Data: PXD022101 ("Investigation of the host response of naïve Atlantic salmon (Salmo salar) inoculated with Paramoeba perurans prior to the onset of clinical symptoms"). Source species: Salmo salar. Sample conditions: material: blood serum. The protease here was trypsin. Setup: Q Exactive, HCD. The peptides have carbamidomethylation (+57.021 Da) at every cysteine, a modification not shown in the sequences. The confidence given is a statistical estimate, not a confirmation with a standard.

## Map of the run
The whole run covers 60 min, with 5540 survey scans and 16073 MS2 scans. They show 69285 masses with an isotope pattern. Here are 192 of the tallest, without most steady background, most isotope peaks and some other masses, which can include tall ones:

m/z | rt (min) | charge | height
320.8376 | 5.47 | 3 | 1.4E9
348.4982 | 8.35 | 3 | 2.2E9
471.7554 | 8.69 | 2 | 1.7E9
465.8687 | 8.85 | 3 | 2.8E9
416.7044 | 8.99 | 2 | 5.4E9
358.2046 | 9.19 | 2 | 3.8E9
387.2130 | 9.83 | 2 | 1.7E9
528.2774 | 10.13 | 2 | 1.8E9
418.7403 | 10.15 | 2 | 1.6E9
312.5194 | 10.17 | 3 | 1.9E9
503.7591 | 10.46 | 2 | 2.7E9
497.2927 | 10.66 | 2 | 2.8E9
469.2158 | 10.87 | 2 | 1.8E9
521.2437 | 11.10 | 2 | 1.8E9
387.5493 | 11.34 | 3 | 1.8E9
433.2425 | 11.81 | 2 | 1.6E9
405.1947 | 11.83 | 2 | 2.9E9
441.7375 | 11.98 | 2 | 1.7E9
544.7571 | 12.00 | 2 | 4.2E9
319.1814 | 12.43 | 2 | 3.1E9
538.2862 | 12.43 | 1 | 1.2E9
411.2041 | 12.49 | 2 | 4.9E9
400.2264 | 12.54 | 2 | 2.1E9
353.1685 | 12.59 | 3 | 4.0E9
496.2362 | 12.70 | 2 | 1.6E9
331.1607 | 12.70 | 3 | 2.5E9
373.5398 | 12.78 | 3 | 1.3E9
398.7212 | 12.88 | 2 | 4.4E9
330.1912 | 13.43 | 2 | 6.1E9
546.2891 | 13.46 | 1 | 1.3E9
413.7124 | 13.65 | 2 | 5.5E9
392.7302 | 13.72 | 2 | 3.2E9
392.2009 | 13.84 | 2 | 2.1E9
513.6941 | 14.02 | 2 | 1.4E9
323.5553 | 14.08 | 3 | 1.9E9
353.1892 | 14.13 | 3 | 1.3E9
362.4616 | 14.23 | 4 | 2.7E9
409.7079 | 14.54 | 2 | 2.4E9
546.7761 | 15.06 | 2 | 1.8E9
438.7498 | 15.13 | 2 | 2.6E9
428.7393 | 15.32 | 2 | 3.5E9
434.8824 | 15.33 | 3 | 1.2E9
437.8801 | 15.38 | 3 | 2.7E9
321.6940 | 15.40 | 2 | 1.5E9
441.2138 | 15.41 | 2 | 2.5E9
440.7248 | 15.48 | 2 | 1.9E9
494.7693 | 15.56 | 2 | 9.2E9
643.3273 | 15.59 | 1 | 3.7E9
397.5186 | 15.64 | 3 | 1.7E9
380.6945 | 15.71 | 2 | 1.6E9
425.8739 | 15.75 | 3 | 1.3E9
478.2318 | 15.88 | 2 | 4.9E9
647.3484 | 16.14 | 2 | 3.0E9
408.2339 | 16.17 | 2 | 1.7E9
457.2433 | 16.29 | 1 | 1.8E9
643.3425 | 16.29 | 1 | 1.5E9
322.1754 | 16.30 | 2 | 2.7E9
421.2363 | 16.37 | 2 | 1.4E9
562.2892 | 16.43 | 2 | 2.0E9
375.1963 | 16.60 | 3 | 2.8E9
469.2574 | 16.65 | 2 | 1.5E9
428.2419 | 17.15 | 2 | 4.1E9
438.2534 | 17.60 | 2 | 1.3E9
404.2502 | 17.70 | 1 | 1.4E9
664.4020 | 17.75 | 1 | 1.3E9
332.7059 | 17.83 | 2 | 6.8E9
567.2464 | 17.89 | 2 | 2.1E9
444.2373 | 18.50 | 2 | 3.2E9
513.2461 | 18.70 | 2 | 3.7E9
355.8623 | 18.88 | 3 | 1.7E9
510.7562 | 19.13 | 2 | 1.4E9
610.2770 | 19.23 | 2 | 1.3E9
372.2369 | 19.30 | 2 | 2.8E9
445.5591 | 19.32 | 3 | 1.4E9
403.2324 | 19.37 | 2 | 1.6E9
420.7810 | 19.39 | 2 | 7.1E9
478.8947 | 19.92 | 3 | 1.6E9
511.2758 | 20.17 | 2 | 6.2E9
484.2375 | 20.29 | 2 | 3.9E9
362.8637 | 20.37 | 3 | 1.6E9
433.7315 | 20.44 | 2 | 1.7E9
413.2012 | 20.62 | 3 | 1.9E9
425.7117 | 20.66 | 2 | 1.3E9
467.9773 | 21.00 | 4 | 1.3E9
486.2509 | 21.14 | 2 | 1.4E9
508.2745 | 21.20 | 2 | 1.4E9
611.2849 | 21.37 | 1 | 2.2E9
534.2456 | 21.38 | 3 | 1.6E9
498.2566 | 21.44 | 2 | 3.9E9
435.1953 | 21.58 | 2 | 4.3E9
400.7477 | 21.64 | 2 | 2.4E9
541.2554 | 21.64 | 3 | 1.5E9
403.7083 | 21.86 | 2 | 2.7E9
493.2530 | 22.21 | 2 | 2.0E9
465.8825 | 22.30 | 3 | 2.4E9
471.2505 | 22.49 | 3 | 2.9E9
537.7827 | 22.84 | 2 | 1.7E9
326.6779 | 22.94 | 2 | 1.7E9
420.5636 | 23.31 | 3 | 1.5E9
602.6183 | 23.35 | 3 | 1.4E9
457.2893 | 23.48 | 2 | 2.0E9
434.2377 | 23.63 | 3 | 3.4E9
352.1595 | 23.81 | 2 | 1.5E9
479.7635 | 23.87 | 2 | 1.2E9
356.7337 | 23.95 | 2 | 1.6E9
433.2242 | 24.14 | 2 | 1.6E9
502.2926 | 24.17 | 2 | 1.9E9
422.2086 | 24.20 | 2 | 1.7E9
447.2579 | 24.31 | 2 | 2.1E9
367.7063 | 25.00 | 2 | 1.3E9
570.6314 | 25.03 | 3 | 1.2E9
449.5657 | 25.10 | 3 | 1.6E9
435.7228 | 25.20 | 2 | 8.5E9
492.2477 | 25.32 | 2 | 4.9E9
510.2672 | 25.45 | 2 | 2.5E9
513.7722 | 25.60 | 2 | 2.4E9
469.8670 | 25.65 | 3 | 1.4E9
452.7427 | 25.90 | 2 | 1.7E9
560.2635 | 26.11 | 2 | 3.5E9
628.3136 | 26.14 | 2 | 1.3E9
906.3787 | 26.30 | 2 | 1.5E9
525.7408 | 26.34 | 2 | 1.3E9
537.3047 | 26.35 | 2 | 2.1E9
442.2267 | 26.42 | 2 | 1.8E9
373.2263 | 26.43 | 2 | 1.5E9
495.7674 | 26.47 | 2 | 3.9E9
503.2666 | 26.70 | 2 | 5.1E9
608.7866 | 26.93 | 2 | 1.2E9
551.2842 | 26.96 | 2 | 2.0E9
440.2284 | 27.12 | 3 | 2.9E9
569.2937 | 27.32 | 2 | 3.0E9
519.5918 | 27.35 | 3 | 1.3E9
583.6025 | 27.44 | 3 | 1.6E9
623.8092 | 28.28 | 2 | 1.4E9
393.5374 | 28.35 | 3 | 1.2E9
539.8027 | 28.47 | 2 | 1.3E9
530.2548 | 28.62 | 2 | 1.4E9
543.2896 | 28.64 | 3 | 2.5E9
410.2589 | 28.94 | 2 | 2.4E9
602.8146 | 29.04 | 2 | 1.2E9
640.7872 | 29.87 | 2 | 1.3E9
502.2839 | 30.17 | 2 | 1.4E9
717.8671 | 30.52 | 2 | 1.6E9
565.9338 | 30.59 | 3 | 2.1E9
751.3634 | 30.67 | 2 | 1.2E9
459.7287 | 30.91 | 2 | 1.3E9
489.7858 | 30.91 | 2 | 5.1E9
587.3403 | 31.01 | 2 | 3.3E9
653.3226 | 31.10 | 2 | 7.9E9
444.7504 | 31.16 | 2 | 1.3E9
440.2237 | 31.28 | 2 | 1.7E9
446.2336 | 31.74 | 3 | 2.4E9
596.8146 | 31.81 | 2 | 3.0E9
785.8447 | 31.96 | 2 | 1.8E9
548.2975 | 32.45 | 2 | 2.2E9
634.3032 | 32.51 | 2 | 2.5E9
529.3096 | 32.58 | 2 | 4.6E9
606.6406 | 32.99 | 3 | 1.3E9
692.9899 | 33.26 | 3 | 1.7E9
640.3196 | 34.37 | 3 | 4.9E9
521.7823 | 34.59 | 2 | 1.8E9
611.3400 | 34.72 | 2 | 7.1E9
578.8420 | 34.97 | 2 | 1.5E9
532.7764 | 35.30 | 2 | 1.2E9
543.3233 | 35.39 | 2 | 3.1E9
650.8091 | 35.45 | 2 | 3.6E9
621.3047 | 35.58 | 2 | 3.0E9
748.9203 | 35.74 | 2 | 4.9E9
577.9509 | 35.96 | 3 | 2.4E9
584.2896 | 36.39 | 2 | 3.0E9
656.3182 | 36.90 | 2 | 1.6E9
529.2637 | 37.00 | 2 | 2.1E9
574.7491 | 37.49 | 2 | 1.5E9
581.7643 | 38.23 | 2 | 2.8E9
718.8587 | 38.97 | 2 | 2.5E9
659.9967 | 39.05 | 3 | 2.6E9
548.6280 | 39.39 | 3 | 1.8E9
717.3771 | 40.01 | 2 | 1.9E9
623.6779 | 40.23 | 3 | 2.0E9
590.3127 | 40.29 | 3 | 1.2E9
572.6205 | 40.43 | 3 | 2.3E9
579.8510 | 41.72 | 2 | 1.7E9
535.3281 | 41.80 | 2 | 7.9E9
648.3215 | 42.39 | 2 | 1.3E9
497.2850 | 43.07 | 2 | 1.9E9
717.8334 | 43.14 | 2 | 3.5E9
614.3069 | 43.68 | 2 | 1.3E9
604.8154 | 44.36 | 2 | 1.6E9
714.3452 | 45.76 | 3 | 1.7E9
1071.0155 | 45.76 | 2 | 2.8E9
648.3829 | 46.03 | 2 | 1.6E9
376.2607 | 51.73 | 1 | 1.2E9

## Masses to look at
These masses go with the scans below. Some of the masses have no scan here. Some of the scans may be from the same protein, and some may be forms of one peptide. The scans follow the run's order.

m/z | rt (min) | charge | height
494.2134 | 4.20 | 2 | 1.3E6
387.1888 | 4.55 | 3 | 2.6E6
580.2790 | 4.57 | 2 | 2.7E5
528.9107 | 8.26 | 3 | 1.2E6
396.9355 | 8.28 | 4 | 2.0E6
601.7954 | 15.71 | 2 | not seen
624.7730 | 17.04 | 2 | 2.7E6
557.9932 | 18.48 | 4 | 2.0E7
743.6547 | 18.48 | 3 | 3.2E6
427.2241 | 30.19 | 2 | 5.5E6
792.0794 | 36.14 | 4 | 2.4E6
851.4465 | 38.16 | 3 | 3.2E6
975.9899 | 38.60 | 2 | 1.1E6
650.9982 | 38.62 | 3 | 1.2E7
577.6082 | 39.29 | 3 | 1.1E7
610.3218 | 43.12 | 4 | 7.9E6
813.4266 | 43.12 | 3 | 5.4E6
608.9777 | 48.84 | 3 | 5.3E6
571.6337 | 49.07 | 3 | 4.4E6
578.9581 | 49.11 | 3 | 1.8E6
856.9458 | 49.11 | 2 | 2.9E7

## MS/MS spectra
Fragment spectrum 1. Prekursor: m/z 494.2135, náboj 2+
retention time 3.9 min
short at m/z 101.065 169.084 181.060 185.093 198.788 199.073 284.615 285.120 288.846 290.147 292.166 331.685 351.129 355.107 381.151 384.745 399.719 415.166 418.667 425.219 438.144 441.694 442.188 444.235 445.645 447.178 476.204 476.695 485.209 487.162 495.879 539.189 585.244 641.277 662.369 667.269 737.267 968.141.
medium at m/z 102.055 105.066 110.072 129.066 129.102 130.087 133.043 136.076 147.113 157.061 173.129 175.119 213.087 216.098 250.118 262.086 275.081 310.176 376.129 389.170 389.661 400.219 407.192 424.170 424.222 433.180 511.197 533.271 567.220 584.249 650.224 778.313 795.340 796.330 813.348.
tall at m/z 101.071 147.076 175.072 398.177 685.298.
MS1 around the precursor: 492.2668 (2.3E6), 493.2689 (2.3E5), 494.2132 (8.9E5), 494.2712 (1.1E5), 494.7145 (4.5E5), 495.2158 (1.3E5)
Top hit: SSQTCNYK
Confidence: 99%
Assignments: 101.071: Imm-Q | 129.102: y1-H2O | 130.087: y1-NH3 | 133.043: Imm-C(cam) | 136.076: Imm-Y | 147.076: a2 | 147.113: y1 | 157.061: b2-H2O | 175.072: b2 | 216.098: internal SQ | 262.086: internal TC | 275.081: internal CN | 285.120: b3-H2O | 292.166: y2-H2O | 310.176: y2 | 376.129: internal TCN | 398.177: y6-H2O 2+ | 407.192: y3-NH3 | 424.222: y3 | 438.144: internal CNY | 441.694: y7-H2O 2+ | 442.188: y7-NH3 2+ | 485.209: p-H2O 2+ | 539.189: internal TCNY | 567.220: y4-NH3 | 584.249: y4 | 685.298: y5 | 795.340: y6-H2O | 796.330: y6-NH3

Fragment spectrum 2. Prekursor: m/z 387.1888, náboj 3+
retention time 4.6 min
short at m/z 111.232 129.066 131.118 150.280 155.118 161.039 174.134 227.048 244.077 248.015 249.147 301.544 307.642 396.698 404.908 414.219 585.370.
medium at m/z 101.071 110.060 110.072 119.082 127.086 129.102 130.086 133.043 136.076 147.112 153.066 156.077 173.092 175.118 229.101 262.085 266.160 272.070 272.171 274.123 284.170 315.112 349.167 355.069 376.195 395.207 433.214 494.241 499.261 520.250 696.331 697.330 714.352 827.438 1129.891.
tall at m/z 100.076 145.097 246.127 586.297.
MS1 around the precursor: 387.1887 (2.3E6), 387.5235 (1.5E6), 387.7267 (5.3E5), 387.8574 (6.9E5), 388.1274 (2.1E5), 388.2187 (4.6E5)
Top hit: ATCLQSSQHK
Confidence: 99%
Assignments: 101.071: Imm-Q | 110.072: Imm-H | 129.102: y1-H2O | 130.086: y1-NH3 | 133.043: Imm-C(cam) | 145.097: a2 | 147.112: y1 | 173.092: b2 | 244.077: internal TC-H2O | 246.127: internal CL-CO | 262.085: internal TC | 266.160: y2-H2O | 274.123: internal CL | 284.170: y2 | 315.112: b3-H2O | 349.167: y6-NH3 2+ | 395.207: y3-NH3 | 414.219: y7 2+ | 494.241: y8 2+ | 499.261: y4 | 586.297: y5 | 696.331: y6-H2O | 697.330: y6-NH3 | 714.352: y6 | 827.438: y7

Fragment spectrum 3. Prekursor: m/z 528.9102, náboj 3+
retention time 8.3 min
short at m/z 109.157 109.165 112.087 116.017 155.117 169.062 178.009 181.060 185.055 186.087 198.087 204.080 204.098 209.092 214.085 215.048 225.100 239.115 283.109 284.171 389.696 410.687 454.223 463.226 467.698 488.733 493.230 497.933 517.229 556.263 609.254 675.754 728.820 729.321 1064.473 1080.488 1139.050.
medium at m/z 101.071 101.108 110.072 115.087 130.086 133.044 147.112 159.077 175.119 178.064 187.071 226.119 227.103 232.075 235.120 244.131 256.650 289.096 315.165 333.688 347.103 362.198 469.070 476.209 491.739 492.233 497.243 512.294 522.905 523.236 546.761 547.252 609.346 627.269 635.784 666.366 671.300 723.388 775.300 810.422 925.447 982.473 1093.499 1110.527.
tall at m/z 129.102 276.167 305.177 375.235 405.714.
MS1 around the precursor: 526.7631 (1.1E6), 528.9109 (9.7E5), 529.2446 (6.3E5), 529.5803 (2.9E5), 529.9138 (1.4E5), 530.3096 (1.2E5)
Top hit: KDACQGDSGGPHVTR
Confidence: 99%
Assignments: 101.071: Imm-Q | 101.108: a1 | 110.072: Imm-H | 112.087: Imm-R-NH3 | 133.044: Imm-C(cam) | 159.077: internal DA-CO | 175.119: y1 | 186.087: internal QG | 187.071: internal DA | 204.080: internal AC-CO | 226.119: b2-H2O | 227.103: b2-NH3 | 232.075: internal AC | 235.120: internal PH | 244.131: b2 | 256.650: y4 2+ | 276.167: y2 | 289.096: internal CQ | 305.177: y5 2+ | 315.165: b3 | 333.688: y6 2+ | 347.103: internal DAC | 362.198: y7 2+ | 375.235: y3 | 405.714: y8 2+ | 454.223: y9-H2O 2+ | 463.226: y9 2+ | 491.739: y10 2+ | 512.294: y4 | 522.905: p-H2O 3+ | 523.236: p-NH3 3+ | 546.761: y11-H2O 2+ | 547.252: y11-NH3 2+ | 609.346: y5 | 627.269: y12-NH3 2+ | 635.784: y12 2+ | 666.366: y6 | 671.300: y13 2+ | 723.388: y7 | 728.820: y14 2+ | 729.321: y14 2+ iso1 | 775.300: b7 | 810.422: y8 | 925.447: y9 | 982.473: y10 | 1093.499: y11-NH3 | 1110.527: y11

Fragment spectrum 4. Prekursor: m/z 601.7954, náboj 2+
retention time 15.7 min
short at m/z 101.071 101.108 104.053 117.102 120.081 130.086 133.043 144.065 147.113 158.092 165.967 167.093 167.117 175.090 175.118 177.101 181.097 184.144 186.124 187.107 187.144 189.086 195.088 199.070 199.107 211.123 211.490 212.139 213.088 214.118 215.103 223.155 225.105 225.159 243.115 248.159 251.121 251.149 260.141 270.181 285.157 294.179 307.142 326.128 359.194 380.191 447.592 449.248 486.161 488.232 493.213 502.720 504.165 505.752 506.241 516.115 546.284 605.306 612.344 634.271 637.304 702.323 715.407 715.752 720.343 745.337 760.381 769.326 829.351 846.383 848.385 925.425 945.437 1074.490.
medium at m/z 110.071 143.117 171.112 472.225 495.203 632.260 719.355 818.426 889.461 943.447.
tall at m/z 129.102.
Top hit: KMPTIHGMCK
Confidence: 99%
Assignments: 101.108: a1 | 104.053: Imm-M | 110.071: Imm-H | 129.102: y1-H2O | 130.086: y1-NH3 | 133.043: Imm-C(cam) | 147.113: y1 | 243.115: b2-NH3 | 260.141: b2 | 307.142: y2 | 326.128: internal HGM | 449.248: internal PTIH | 472.225: y8 2+ | 495.203: y4 | 632.260: y5 | 745.337: y6 | 846.383: y7 | 925.425: y8-H2O | 943.447: y8 | 1074.490: y9

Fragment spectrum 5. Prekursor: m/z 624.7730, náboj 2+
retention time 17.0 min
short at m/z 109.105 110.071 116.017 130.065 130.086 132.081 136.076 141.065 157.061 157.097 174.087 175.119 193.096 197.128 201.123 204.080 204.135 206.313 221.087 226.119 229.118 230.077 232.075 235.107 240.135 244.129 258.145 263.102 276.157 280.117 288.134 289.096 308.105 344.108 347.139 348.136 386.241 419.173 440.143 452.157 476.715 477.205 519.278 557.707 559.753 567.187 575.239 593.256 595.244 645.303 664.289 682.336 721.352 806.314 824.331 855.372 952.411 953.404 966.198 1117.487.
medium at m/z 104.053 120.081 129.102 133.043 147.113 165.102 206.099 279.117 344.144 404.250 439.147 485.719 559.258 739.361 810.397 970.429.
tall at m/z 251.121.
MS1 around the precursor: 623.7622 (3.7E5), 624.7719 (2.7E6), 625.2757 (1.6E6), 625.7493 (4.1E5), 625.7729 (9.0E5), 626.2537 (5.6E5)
Top hit: MFCAGYDKEK
Confidence: 99%
Assignments: 104.053: Imm-M | 120.081: Imm-F | 129.102: y1-H2O | 130.086: y1-NH3 | 133.043: Imm-C(cam) | 136.076: Imm-Y | 147.113: y1 | 204.080: internal CA-CO | 232.075: internal CA | 244.129: internal DK | 251.121: a2 | 258.145: y2-H2O | 276.157: y2 | 279.117: b2 | 289.096: internal CAG | 308.105: internal FC | 386.241: y3-H2O | 404.250: y3 | 439.147: b3 | 452.157: internal CAGY | 476.715: y8-H2O 2+ | 477.205: y8-NH3 2+ | 485.719: y8 2+ | 519.278: y4 | 559.258: y9 2+ | 682.336: y5 | 721.352: y6-H2O | 739.361: y6 | 810.397: y7 | 952.411: y8-H2O | 953.404: y8-NH3 | 970.429: y8 | 1117.487: y9

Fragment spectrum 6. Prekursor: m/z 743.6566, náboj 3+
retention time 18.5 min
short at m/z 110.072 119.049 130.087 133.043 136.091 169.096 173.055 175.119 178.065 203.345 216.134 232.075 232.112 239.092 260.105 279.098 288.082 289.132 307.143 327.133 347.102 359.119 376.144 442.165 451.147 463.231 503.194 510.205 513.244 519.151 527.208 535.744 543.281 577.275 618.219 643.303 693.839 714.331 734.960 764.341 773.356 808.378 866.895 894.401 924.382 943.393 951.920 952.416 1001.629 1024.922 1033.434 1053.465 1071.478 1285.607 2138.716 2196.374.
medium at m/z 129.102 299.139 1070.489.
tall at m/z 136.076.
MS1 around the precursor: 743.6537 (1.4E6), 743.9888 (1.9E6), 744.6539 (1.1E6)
Top hit: YYDGDACVSKPCVHNGVCK
Confidence: 99%
Assignments: 110.072: Imm-H | 129.102: y1-H2O | 130.087: y1-NH3 | 133.043: Imm-C(cam) | 136.076: Imm-Y | 173.055: internal DG | 216.134: internal SK | 232.075: internal AC | 232.112: internal CV-CO | 260.105: internal CV | 279.098: internal YD | 288.082: internal DGD | 289.132: y2-H2O | 299.139: a2 | 307.143: y2 | 327.133: b2 | 347.102: internal DAC | 359.119: internal DGDA | 442.165: b3 | 451.147: internal YDGD | 463.231: y4 | 535.744: y9 2+ | 577.275: y5 | 643.303: y11 2+ | 714.331: y6 | 764.341: y13-NH3 2+ | 808.378: y14 2+ | 894.401: y16 2+ | 943.393: y17-NH3 2+ | 951.920: y17 2+ | 952.416: y17 2+ iso1 | 1024.922: y18-NH3 2+ | 1033.434: y18 2+ | 1053.465: y9-NH3 | 1070.489: y9 | 1285.607: y11

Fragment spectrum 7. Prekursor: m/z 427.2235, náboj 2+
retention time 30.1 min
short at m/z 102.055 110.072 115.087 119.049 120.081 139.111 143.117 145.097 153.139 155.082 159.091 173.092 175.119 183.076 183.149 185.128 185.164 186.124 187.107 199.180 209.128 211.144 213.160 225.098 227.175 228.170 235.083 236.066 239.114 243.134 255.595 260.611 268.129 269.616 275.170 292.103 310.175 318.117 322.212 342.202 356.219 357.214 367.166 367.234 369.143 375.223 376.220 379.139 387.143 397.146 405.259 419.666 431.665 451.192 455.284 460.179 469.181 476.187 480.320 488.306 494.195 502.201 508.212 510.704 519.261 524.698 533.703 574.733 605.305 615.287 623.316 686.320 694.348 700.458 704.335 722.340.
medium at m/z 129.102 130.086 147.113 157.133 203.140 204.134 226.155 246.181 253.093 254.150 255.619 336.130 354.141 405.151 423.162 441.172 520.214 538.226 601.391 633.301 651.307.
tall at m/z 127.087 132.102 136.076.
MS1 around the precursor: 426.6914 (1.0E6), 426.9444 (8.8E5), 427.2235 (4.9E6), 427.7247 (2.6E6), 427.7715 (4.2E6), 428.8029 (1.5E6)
Top hit: DHTSPLAI
Confidence: 50%
Other candidates: DHTSPLAL 50%
These differ only by I and L, which have the same mass.
Assignments, taking the likeliest candidate: 110.072: Imm-H | 132.102: y1 | 185.128: y2-H2O | 203.140: y2 | 225.098: a2 | 235.083: b2-H2O | 253.093: b2 | 260.611: b5-H2O 2+ | 269.616: b5 2+ | 336.130: b3-H2O | 354.141: b3 | 423.162: b4-H2O | 441.172: b4 | 520.214: b5-H2O | 538.226: b5 | 623.316: a6 | 633.301: b6-H2O | 651.307: b6 | 694.348: a7 | 704.335: b7-H2O | 722.340: b7

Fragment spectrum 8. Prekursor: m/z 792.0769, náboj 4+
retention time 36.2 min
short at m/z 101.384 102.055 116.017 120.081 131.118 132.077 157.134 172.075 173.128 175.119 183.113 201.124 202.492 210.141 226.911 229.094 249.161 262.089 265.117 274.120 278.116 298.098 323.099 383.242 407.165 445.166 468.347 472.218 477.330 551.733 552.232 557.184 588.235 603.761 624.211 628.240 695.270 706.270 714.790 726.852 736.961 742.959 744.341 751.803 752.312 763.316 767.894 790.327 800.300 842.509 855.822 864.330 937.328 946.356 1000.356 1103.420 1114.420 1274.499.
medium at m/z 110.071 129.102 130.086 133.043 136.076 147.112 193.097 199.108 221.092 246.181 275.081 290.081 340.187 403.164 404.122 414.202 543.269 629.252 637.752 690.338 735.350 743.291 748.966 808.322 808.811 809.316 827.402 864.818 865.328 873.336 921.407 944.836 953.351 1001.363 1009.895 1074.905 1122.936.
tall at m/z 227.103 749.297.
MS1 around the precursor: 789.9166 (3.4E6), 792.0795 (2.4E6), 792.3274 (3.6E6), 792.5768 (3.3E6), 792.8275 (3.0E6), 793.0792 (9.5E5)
Top hit: GYNCEIAIPELCENNNGDCDHFCHVK
Confidence: 99%
Assignments: 102.055: Imm-E | 110.071: Imm-H | 120.081: Imm-F | 129.102: y1-H2O | 130.086: y1-NH3 | 133.043: Imm-C(cam) | 136.076: Imm-Y | 147.112: y1 | 193.097: a2 | 199.108: internal PE-CO | 221.092: b2 | 227.103: internal PE | 229.094: internal NN | 246.181: y2 | 274.120: internal LC | 275.081: internal NC | 290.081: internal CE | 298.098: internal CH | 340.187: internal IPE | 383.242: y3 | 403.164: internal CEI | 404.122: internal NCE | 414.202: y6 2+ | 445.166: internal HFC | 543.269: y4 | 551.733: y8 2+ | 552.232: y8 2+ iso1 | 624.211: b5 | 629.252: y10-NH3 2+ | 637.752: y10 2+ | 690.338: y5 | 743.291: y12-NH3 2+ | 748.966: y18 3+ | 749.297: y18 3+ iso1 | 751.803: y12 2+ | 790.327: b7-H2O | 800.300: y13-NH3 2+ | 808.322: b7 | 808.811: y13 2+ | 809.316: y13 2+ iso1 | 827.402: y6 | 864.330: y14-H2O 2+ | 864.818: y14-NH3 2+ | 873.336: y14 2+ | 921.407: b8 | 944.836: y15-NH3 2+ | 953.351: y15 2+ | 1009.895: y16 2+ | 1114.420: y18-NH3 2+ | 1122.936: y18 2+ | 1274.499: y10

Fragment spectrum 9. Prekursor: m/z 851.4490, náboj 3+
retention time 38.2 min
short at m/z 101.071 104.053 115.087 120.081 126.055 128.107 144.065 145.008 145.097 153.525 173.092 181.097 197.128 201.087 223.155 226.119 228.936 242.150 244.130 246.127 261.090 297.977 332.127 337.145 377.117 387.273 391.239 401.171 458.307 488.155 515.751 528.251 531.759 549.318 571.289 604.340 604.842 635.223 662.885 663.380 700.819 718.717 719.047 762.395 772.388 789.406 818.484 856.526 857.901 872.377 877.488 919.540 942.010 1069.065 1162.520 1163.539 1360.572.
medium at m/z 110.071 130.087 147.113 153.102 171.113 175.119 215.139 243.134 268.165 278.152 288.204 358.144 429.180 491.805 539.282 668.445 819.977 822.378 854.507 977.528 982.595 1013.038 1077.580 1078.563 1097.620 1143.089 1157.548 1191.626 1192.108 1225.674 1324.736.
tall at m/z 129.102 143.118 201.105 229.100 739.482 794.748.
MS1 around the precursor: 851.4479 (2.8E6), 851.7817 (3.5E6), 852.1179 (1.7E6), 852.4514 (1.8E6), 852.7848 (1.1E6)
Top hit: GLPMEAAEDKSVVQDKDAPLAVLR
Confidence: 99%
Assignments: 101.071: Imm-Q | 104.053: Imm-M | 143.118: a2 | 153.102: b2-H2O | 171.113: b2 | 173.092: internal EA-CO | 175.119: y1 | 201.087: internal EA | 201.105: internal PM-CO | 229.100: internal PM | 244.130: internal DK | 261.090: internal ME | 268.165: b3 | 288.204: y2 | 332.127: internal MEA | 358.144: internal PME | 387.273: y3 | 429.180: internal PMEA | 458.307: y4 | 491.805: y9 2+ | 528.251: b5 | 549.318: y10 2+ | 604.340: y11-H2O 2+ | 604.842: y11-NH3 2+ | 662.885: y12 2+ | 668.445: y6 | 739.482: y7 | 762.395: y21 3+ | 794.748: y22 3+ | 819.977: y15 2+ | 854.507: y8 | 877.488: y16 2+ | 942.010: y17 2+ | 977.528: y18 2+ | 982.595: y9 | 1013.038: y19 2+ | 1069.065: y20-NH3 2+ | 1077.580: y20 2+ | 1097.620: y10 | 1143.089: y21 2+ | 1191.626: y22 2+ | 1225.674: y11 | 1324.736: y12

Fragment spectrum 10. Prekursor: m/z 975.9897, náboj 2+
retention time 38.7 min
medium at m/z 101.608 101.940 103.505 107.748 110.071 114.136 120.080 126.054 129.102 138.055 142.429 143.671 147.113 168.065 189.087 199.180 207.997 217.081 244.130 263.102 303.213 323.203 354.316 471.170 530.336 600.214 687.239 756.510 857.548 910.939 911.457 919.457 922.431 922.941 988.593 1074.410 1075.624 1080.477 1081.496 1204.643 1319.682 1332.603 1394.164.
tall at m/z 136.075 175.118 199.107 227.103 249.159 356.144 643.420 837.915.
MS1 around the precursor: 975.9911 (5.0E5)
Top hit: LYPEEDESMTILNIKR
Confidence: 90%
Assignments: 136.075: Imm-Y | 175.118: y1 | 189.087: internal ES-CO | 199.107: internal PE-CO | 217.081: internal ES | 227.103: internal PE | 249.159: a2 | 303.213: y2 | 356.144: internal PEE | 471.170: internal PEED | 530.336: y4 | 600.214: internal PEEDE | 643.420: y5 | 687.239: internal PEEDES | 756.510: y6 | 837.915: y14 2+ | 857.548: y7 | 910.939: y15-NH3 2+ | 919.457: y15 2+ | 988.593: y8 | 1075.624: y9 | 1319.682: y11

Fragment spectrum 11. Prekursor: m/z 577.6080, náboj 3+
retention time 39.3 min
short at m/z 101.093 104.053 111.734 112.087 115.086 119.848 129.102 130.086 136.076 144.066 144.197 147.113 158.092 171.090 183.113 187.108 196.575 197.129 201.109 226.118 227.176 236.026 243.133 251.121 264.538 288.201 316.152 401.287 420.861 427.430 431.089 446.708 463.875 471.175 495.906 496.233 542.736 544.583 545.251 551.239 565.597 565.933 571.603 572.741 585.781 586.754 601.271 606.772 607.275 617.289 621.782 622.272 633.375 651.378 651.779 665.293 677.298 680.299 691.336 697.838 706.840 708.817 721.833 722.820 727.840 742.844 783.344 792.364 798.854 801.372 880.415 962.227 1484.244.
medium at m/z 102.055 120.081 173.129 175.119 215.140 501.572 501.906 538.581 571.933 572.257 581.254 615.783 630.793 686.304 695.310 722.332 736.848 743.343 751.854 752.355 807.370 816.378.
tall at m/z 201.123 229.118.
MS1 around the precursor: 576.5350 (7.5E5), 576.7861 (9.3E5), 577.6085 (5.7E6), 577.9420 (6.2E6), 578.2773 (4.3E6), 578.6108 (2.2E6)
Top hit: no reliable match

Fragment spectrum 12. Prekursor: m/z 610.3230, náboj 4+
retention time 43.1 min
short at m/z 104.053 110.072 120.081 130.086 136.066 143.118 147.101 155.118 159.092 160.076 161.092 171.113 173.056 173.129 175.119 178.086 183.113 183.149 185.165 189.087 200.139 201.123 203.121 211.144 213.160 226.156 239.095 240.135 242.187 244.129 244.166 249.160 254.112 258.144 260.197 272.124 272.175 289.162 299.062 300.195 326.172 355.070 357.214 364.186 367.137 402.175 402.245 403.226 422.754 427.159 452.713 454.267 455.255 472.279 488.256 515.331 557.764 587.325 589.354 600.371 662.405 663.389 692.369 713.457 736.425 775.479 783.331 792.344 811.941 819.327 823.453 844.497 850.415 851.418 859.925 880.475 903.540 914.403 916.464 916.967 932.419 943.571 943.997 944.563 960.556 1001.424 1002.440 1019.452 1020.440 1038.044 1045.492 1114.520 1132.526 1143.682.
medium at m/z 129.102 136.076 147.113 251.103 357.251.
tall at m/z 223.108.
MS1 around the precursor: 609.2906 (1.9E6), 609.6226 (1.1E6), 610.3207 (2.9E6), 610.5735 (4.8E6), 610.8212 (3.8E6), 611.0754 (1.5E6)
Top hit: SYISTTYHNDISLVMLKDPIK
Confidence: 99%
Assignments: 104.053: Imm-M | 110.072: Imm-H | 129.102: y1-H2O | 130.086: y1-NH3 | 136.076: Imm-Y | 147.113: y1 | 161.092: internal ST-CO | 173.129: internal IS-CO | 183.113: internal IS-H2O | 183.149: internal PI-CO | 185.165: internal LV-CO | 189.087: internal ST | 201.123: internal IS | 211.144: internal PI | 213.160: internal LV | 223.108: a2 | 242.187: y2-H2O | 244.129: internal KD | 251.103: b2 | 260.197: y2 | 300.195: internal SLV | 326.172: internal DPI | 357.214: internal LKD | 357.251: y3 | 364.186: b3 | 367.137: internal HND | 402.175: internal TYH | 422.754: y7 2+ | 454.267: y4-H2O | 455.255: y4-NH3 | 472.279: y4 | 488.256: internal MLKD | 600.371: y5 | 692.369: y18 3+ | 713.457: y6 | 811.941: y14 2+ | 844.497: y7 | 943.571: y8 | 943.997: y16 2+ | 1038.044: y18 2+ | 1143.682: y10

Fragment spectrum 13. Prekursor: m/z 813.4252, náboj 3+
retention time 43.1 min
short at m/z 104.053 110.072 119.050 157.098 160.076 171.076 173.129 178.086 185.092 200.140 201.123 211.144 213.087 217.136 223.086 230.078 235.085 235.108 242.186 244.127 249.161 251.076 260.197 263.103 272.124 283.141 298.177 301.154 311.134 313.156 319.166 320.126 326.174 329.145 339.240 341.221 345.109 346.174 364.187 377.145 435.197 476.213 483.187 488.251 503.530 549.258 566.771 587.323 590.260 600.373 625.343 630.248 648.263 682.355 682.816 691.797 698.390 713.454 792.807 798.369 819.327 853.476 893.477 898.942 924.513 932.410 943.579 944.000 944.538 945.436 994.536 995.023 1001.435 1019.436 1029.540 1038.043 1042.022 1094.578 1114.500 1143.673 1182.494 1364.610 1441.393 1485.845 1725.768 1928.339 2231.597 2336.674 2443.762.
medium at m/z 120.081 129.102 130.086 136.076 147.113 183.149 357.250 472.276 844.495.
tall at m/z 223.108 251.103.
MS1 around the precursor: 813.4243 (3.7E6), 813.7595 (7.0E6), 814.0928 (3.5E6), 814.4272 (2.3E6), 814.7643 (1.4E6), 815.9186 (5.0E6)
The same neutral mass as scan 12, in a different charge state and at about the same time. Recurring here: that scan's y4, y5, y6, y7, y8, y10, y16 2+ and y18 2+.
Top hit: SYISTTYHNDISLVMLKDPIK
Confidence: 99%
Assignments: 104.053: Imm-M | 110.072: Imm-H | 129.102: y1-H2O | 130.086: y1-NH3 | 136.076: Imm-Y | 147.113: y1 | 173.129: internal IS-CO | 183.149: internal PI-CO | 185.092: internal DP-CO | 201.123: internal IS | 211.144: internal PI | 213.087: internal DP | 223.108: a2 | 230.078: internal ND | 242.186: y2-H2O | 244.127: internal KD | 251.103: b2 | 260.197: y2 | 326.174: internal DPI | 339.240: y3-H2O | 346.174: b3-H2O | 357.250: y3 | 364.187: b3 | 472.276: y4 | 488.251: internal MLKD | 600.373: y5 | 682.816: b12-H2O 2+ | 713.454: y6 | 798.369: b7-H2O | 844.495: y7 | 893.477: y15 2+ | 943.579: y8 | 944.000: y16 2+ | 994.536: y17 2+ | 1029.540: y18-NH3 2+ | 1038.043: y18 2+ | 1094.578: y19 2+ | 1143.673: y10 | 1182.494: b10 | 1364.610: b12-H2O | 1485.845: y13

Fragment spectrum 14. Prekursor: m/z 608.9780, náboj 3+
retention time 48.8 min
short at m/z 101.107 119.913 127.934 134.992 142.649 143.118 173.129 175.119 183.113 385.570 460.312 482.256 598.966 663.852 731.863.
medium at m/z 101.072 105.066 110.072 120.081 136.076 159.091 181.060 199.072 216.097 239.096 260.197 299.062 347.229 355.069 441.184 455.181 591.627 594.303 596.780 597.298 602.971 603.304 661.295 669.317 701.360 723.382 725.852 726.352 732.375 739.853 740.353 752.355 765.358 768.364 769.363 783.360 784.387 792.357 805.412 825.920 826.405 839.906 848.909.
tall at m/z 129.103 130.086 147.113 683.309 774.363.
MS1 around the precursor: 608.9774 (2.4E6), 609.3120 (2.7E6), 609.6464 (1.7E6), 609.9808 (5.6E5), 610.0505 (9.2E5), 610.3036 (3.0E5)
Top hit: SQFHSLGNLITELSLK + a calcium ion in place of two protons (+37.947 Da) (site open)
Confidence: 30%
Assignments: 101.072: Imm-Q | 101.107: Imm-K | 110.072: Imm-H | 120.081: Imm-F | 129.103: y1-H2O | 130.086: y1-NH3 | 147.113: y1 | 199.072: b2-NH3 | 216.097: b2 | 260.197: y2 | 347.229: y3 | 460.312: y4 | 602.971: p-H2O 3+ | 603.304: p-NH3 3+ | 683.309: b12 2+ | 739.853: b13 2+ | 740.353: b13 2+ iso1 | 774.363: b14-H2O 2+ | 783.360: b14 2+ | 805.412: y14 2+ | 839.906: b15 2+

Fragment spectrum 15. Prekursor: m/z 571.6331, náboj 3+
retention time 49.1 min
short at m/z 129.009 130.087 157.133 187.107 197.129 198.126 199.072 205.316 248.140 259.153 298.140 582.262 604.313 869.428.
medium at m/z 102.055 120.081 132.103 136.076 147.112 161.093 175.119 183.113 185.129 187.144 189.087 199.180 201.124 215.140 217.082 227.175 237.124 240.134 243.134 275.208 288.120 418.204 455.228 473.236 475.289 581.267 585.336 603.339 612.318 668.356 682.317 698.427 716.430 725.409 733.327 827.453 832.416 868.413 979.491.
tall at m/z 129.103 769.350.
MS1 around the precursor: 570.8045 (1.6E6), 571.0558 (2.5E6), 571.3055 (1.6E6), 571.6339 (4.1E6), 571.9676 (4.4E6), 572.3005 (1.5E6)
Top hit: QFLTLLEVSTYNER
Confidence: 99%
Assignments: 102.055: Imm-E | 120.081: Imm-F | 136.076: Imm-Y | 175.119: y1 | 248.140: a2 | 418.204: y3 | 473.236: b4-NH3 | 475.289: internal FLTL | 581.267: y4 | 585.336: b5-H2O | 603.339: b5 | 612.318: y10 2+ | 682.317: y5 | 698.427: b6-H2O | 716.430: b6 | 769.350: y6 | 827.453: b7-H2O | 868.413: y7

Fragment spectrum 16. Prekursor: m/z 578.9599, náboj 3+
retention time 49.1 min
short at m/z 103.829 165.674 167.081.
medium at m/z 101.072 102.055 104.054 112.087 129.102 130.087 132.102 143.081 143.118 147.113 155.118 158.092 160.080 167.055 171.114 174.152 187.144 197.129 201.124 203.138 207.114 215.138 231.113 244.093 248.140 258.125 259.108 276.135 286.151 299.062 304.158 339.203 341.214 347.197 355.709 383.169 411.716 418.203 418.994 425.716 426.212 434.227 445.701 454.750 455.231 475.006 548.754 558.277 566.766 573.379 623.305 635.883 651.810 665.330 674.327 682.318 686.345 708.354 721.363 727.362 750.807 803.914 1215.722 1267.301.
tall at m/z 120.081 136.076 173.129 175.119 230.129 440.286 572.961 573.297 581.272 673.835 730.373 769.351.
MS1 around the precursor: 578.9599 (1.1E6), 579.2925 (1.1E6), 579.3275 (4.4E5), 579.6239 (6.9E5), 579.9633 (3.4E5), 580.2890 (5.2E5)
Compared with scan 15, the neutral mass is about 21.98 Da heavier. Shared peaks include scan 15's y1, y3, y4, y5 and y6. Moved by the same mass, divided by the ion's charge: scan 15's y10 2+ to 623.305.
Top hit: QFLTLLEVSTYNER and a sodium ion in place of a proton (+21.982 Da), position not fixed by the fragments
Confidence: 90%
Assignments: 101.072: a1 | 102.055: Imm-E | 112.087: Imm-R-NH3 | 120.081: Imm-F | 136.076: Imm-Y | 158.092: y1-NH3 | 175.119: y1 | 187.144: internal LT-CO | 197.129: internal LT-H2O | 215.138: internal LT | 244.093: internal NE | 248.140: a2 | 258.125: b2-H2O | 259.108: b2-NH3 | 276.135: b2 | 286.151: y2-H2O | 304.158: y2 | 418.203: y3 | 566.766: y9 2+ | 572.961: p-H2O 3+ | 573.297: p-NH3 3+ | 581.272: y4 | 623.305: y10 2+ | 665.330: y11-NH3 2+ | 673.835: y11 2+ | 682.318: y5 | 721.363: y12-H2O 2+ | 730.373: y12 2+ | 769.351: y6 | 803.914: y13 2+

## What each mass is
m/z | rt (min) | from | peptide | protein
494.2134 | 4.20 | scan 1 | SSQTCNYK | apobb.1
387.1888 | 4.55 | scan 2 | ATCLQSSQHK | f10
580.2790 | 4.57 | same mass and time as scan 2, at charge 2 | ATCLQSSQHK | f10
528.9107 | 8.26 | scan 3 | KDACQGDSGGPHVTR | f10
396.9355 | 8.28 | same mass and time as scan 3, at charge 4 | KDACQGDSGGPHVTR | f10
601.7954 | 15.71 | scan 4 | KMPTIHGMCK | apobb.1
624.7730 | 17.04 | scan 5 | MFCAGYDKEK | f10
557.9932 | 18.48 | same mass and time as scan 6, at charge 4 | YYDGDACVSKPCVHNGVCK | f10
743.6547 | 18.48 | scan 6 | YYDGDACVSKPCVHNGVCK | f10
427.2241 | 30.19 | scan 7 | DHTSPLAI (I or L uncertain) | apobb.1
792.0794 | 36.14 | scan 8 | GYNCEIAIPELCENNNGDCDHFCHVK | f10
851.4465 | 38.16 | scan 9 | GLPMEAAEDKSVVQDKDAPLAVLR | apobb.1
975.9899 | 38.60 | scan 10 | LYPEEDESMTILNIKR | apobb.1
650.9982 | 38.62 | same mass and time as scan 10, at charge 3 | LYPEEDESMTILNIKR | apobb.1
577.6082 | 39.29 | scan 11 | not assigned | -
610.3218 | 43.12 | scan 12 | SYISTTYHNDISLVMLKDPIK | f10
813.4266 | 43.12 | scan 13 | SYISTTYHNDISLVMLKDPIK | f10
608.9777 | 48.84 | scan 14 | SQFHSLGNLITELSLK with a calcium ion in place of two protons (+37.947 Da) (unlocalised) (only a guess) | a variant or close relative of apobb.1, if the peptide is right
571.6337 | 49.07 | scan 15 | QFLTLLEVSTYNER | apobb.1
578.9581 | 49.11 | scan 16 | QFLTLLEVSTYNER with a sodium ion in place of a proton (+21.982 Da); the site is not settled | apobb.1
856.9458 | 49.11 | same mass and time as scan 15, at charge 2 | QFLTLLEVSTYNER | apobb.1

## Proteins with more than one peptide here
- Scans 1, 4, 7, 9, 10, 15 and 16: 6 peptides of Apolipoprotein B-100 isoform X1 (apobb.1, A0A1S3M8X5). These scans cover residues 134-149, 167-176, 208-215, 229-236, 272-285 and 296-319 of its 3630 residues. Scan 14 may belong here too.
- Scans 2, 3, 5, 6, 8, 12 and 13: 6 peptides of coagulation factor Xa (f10, A0A1S3MXE9). These scans cover residues 81-99, 115-140, 315-335, 390-399 and 404-428 of its 493 residues.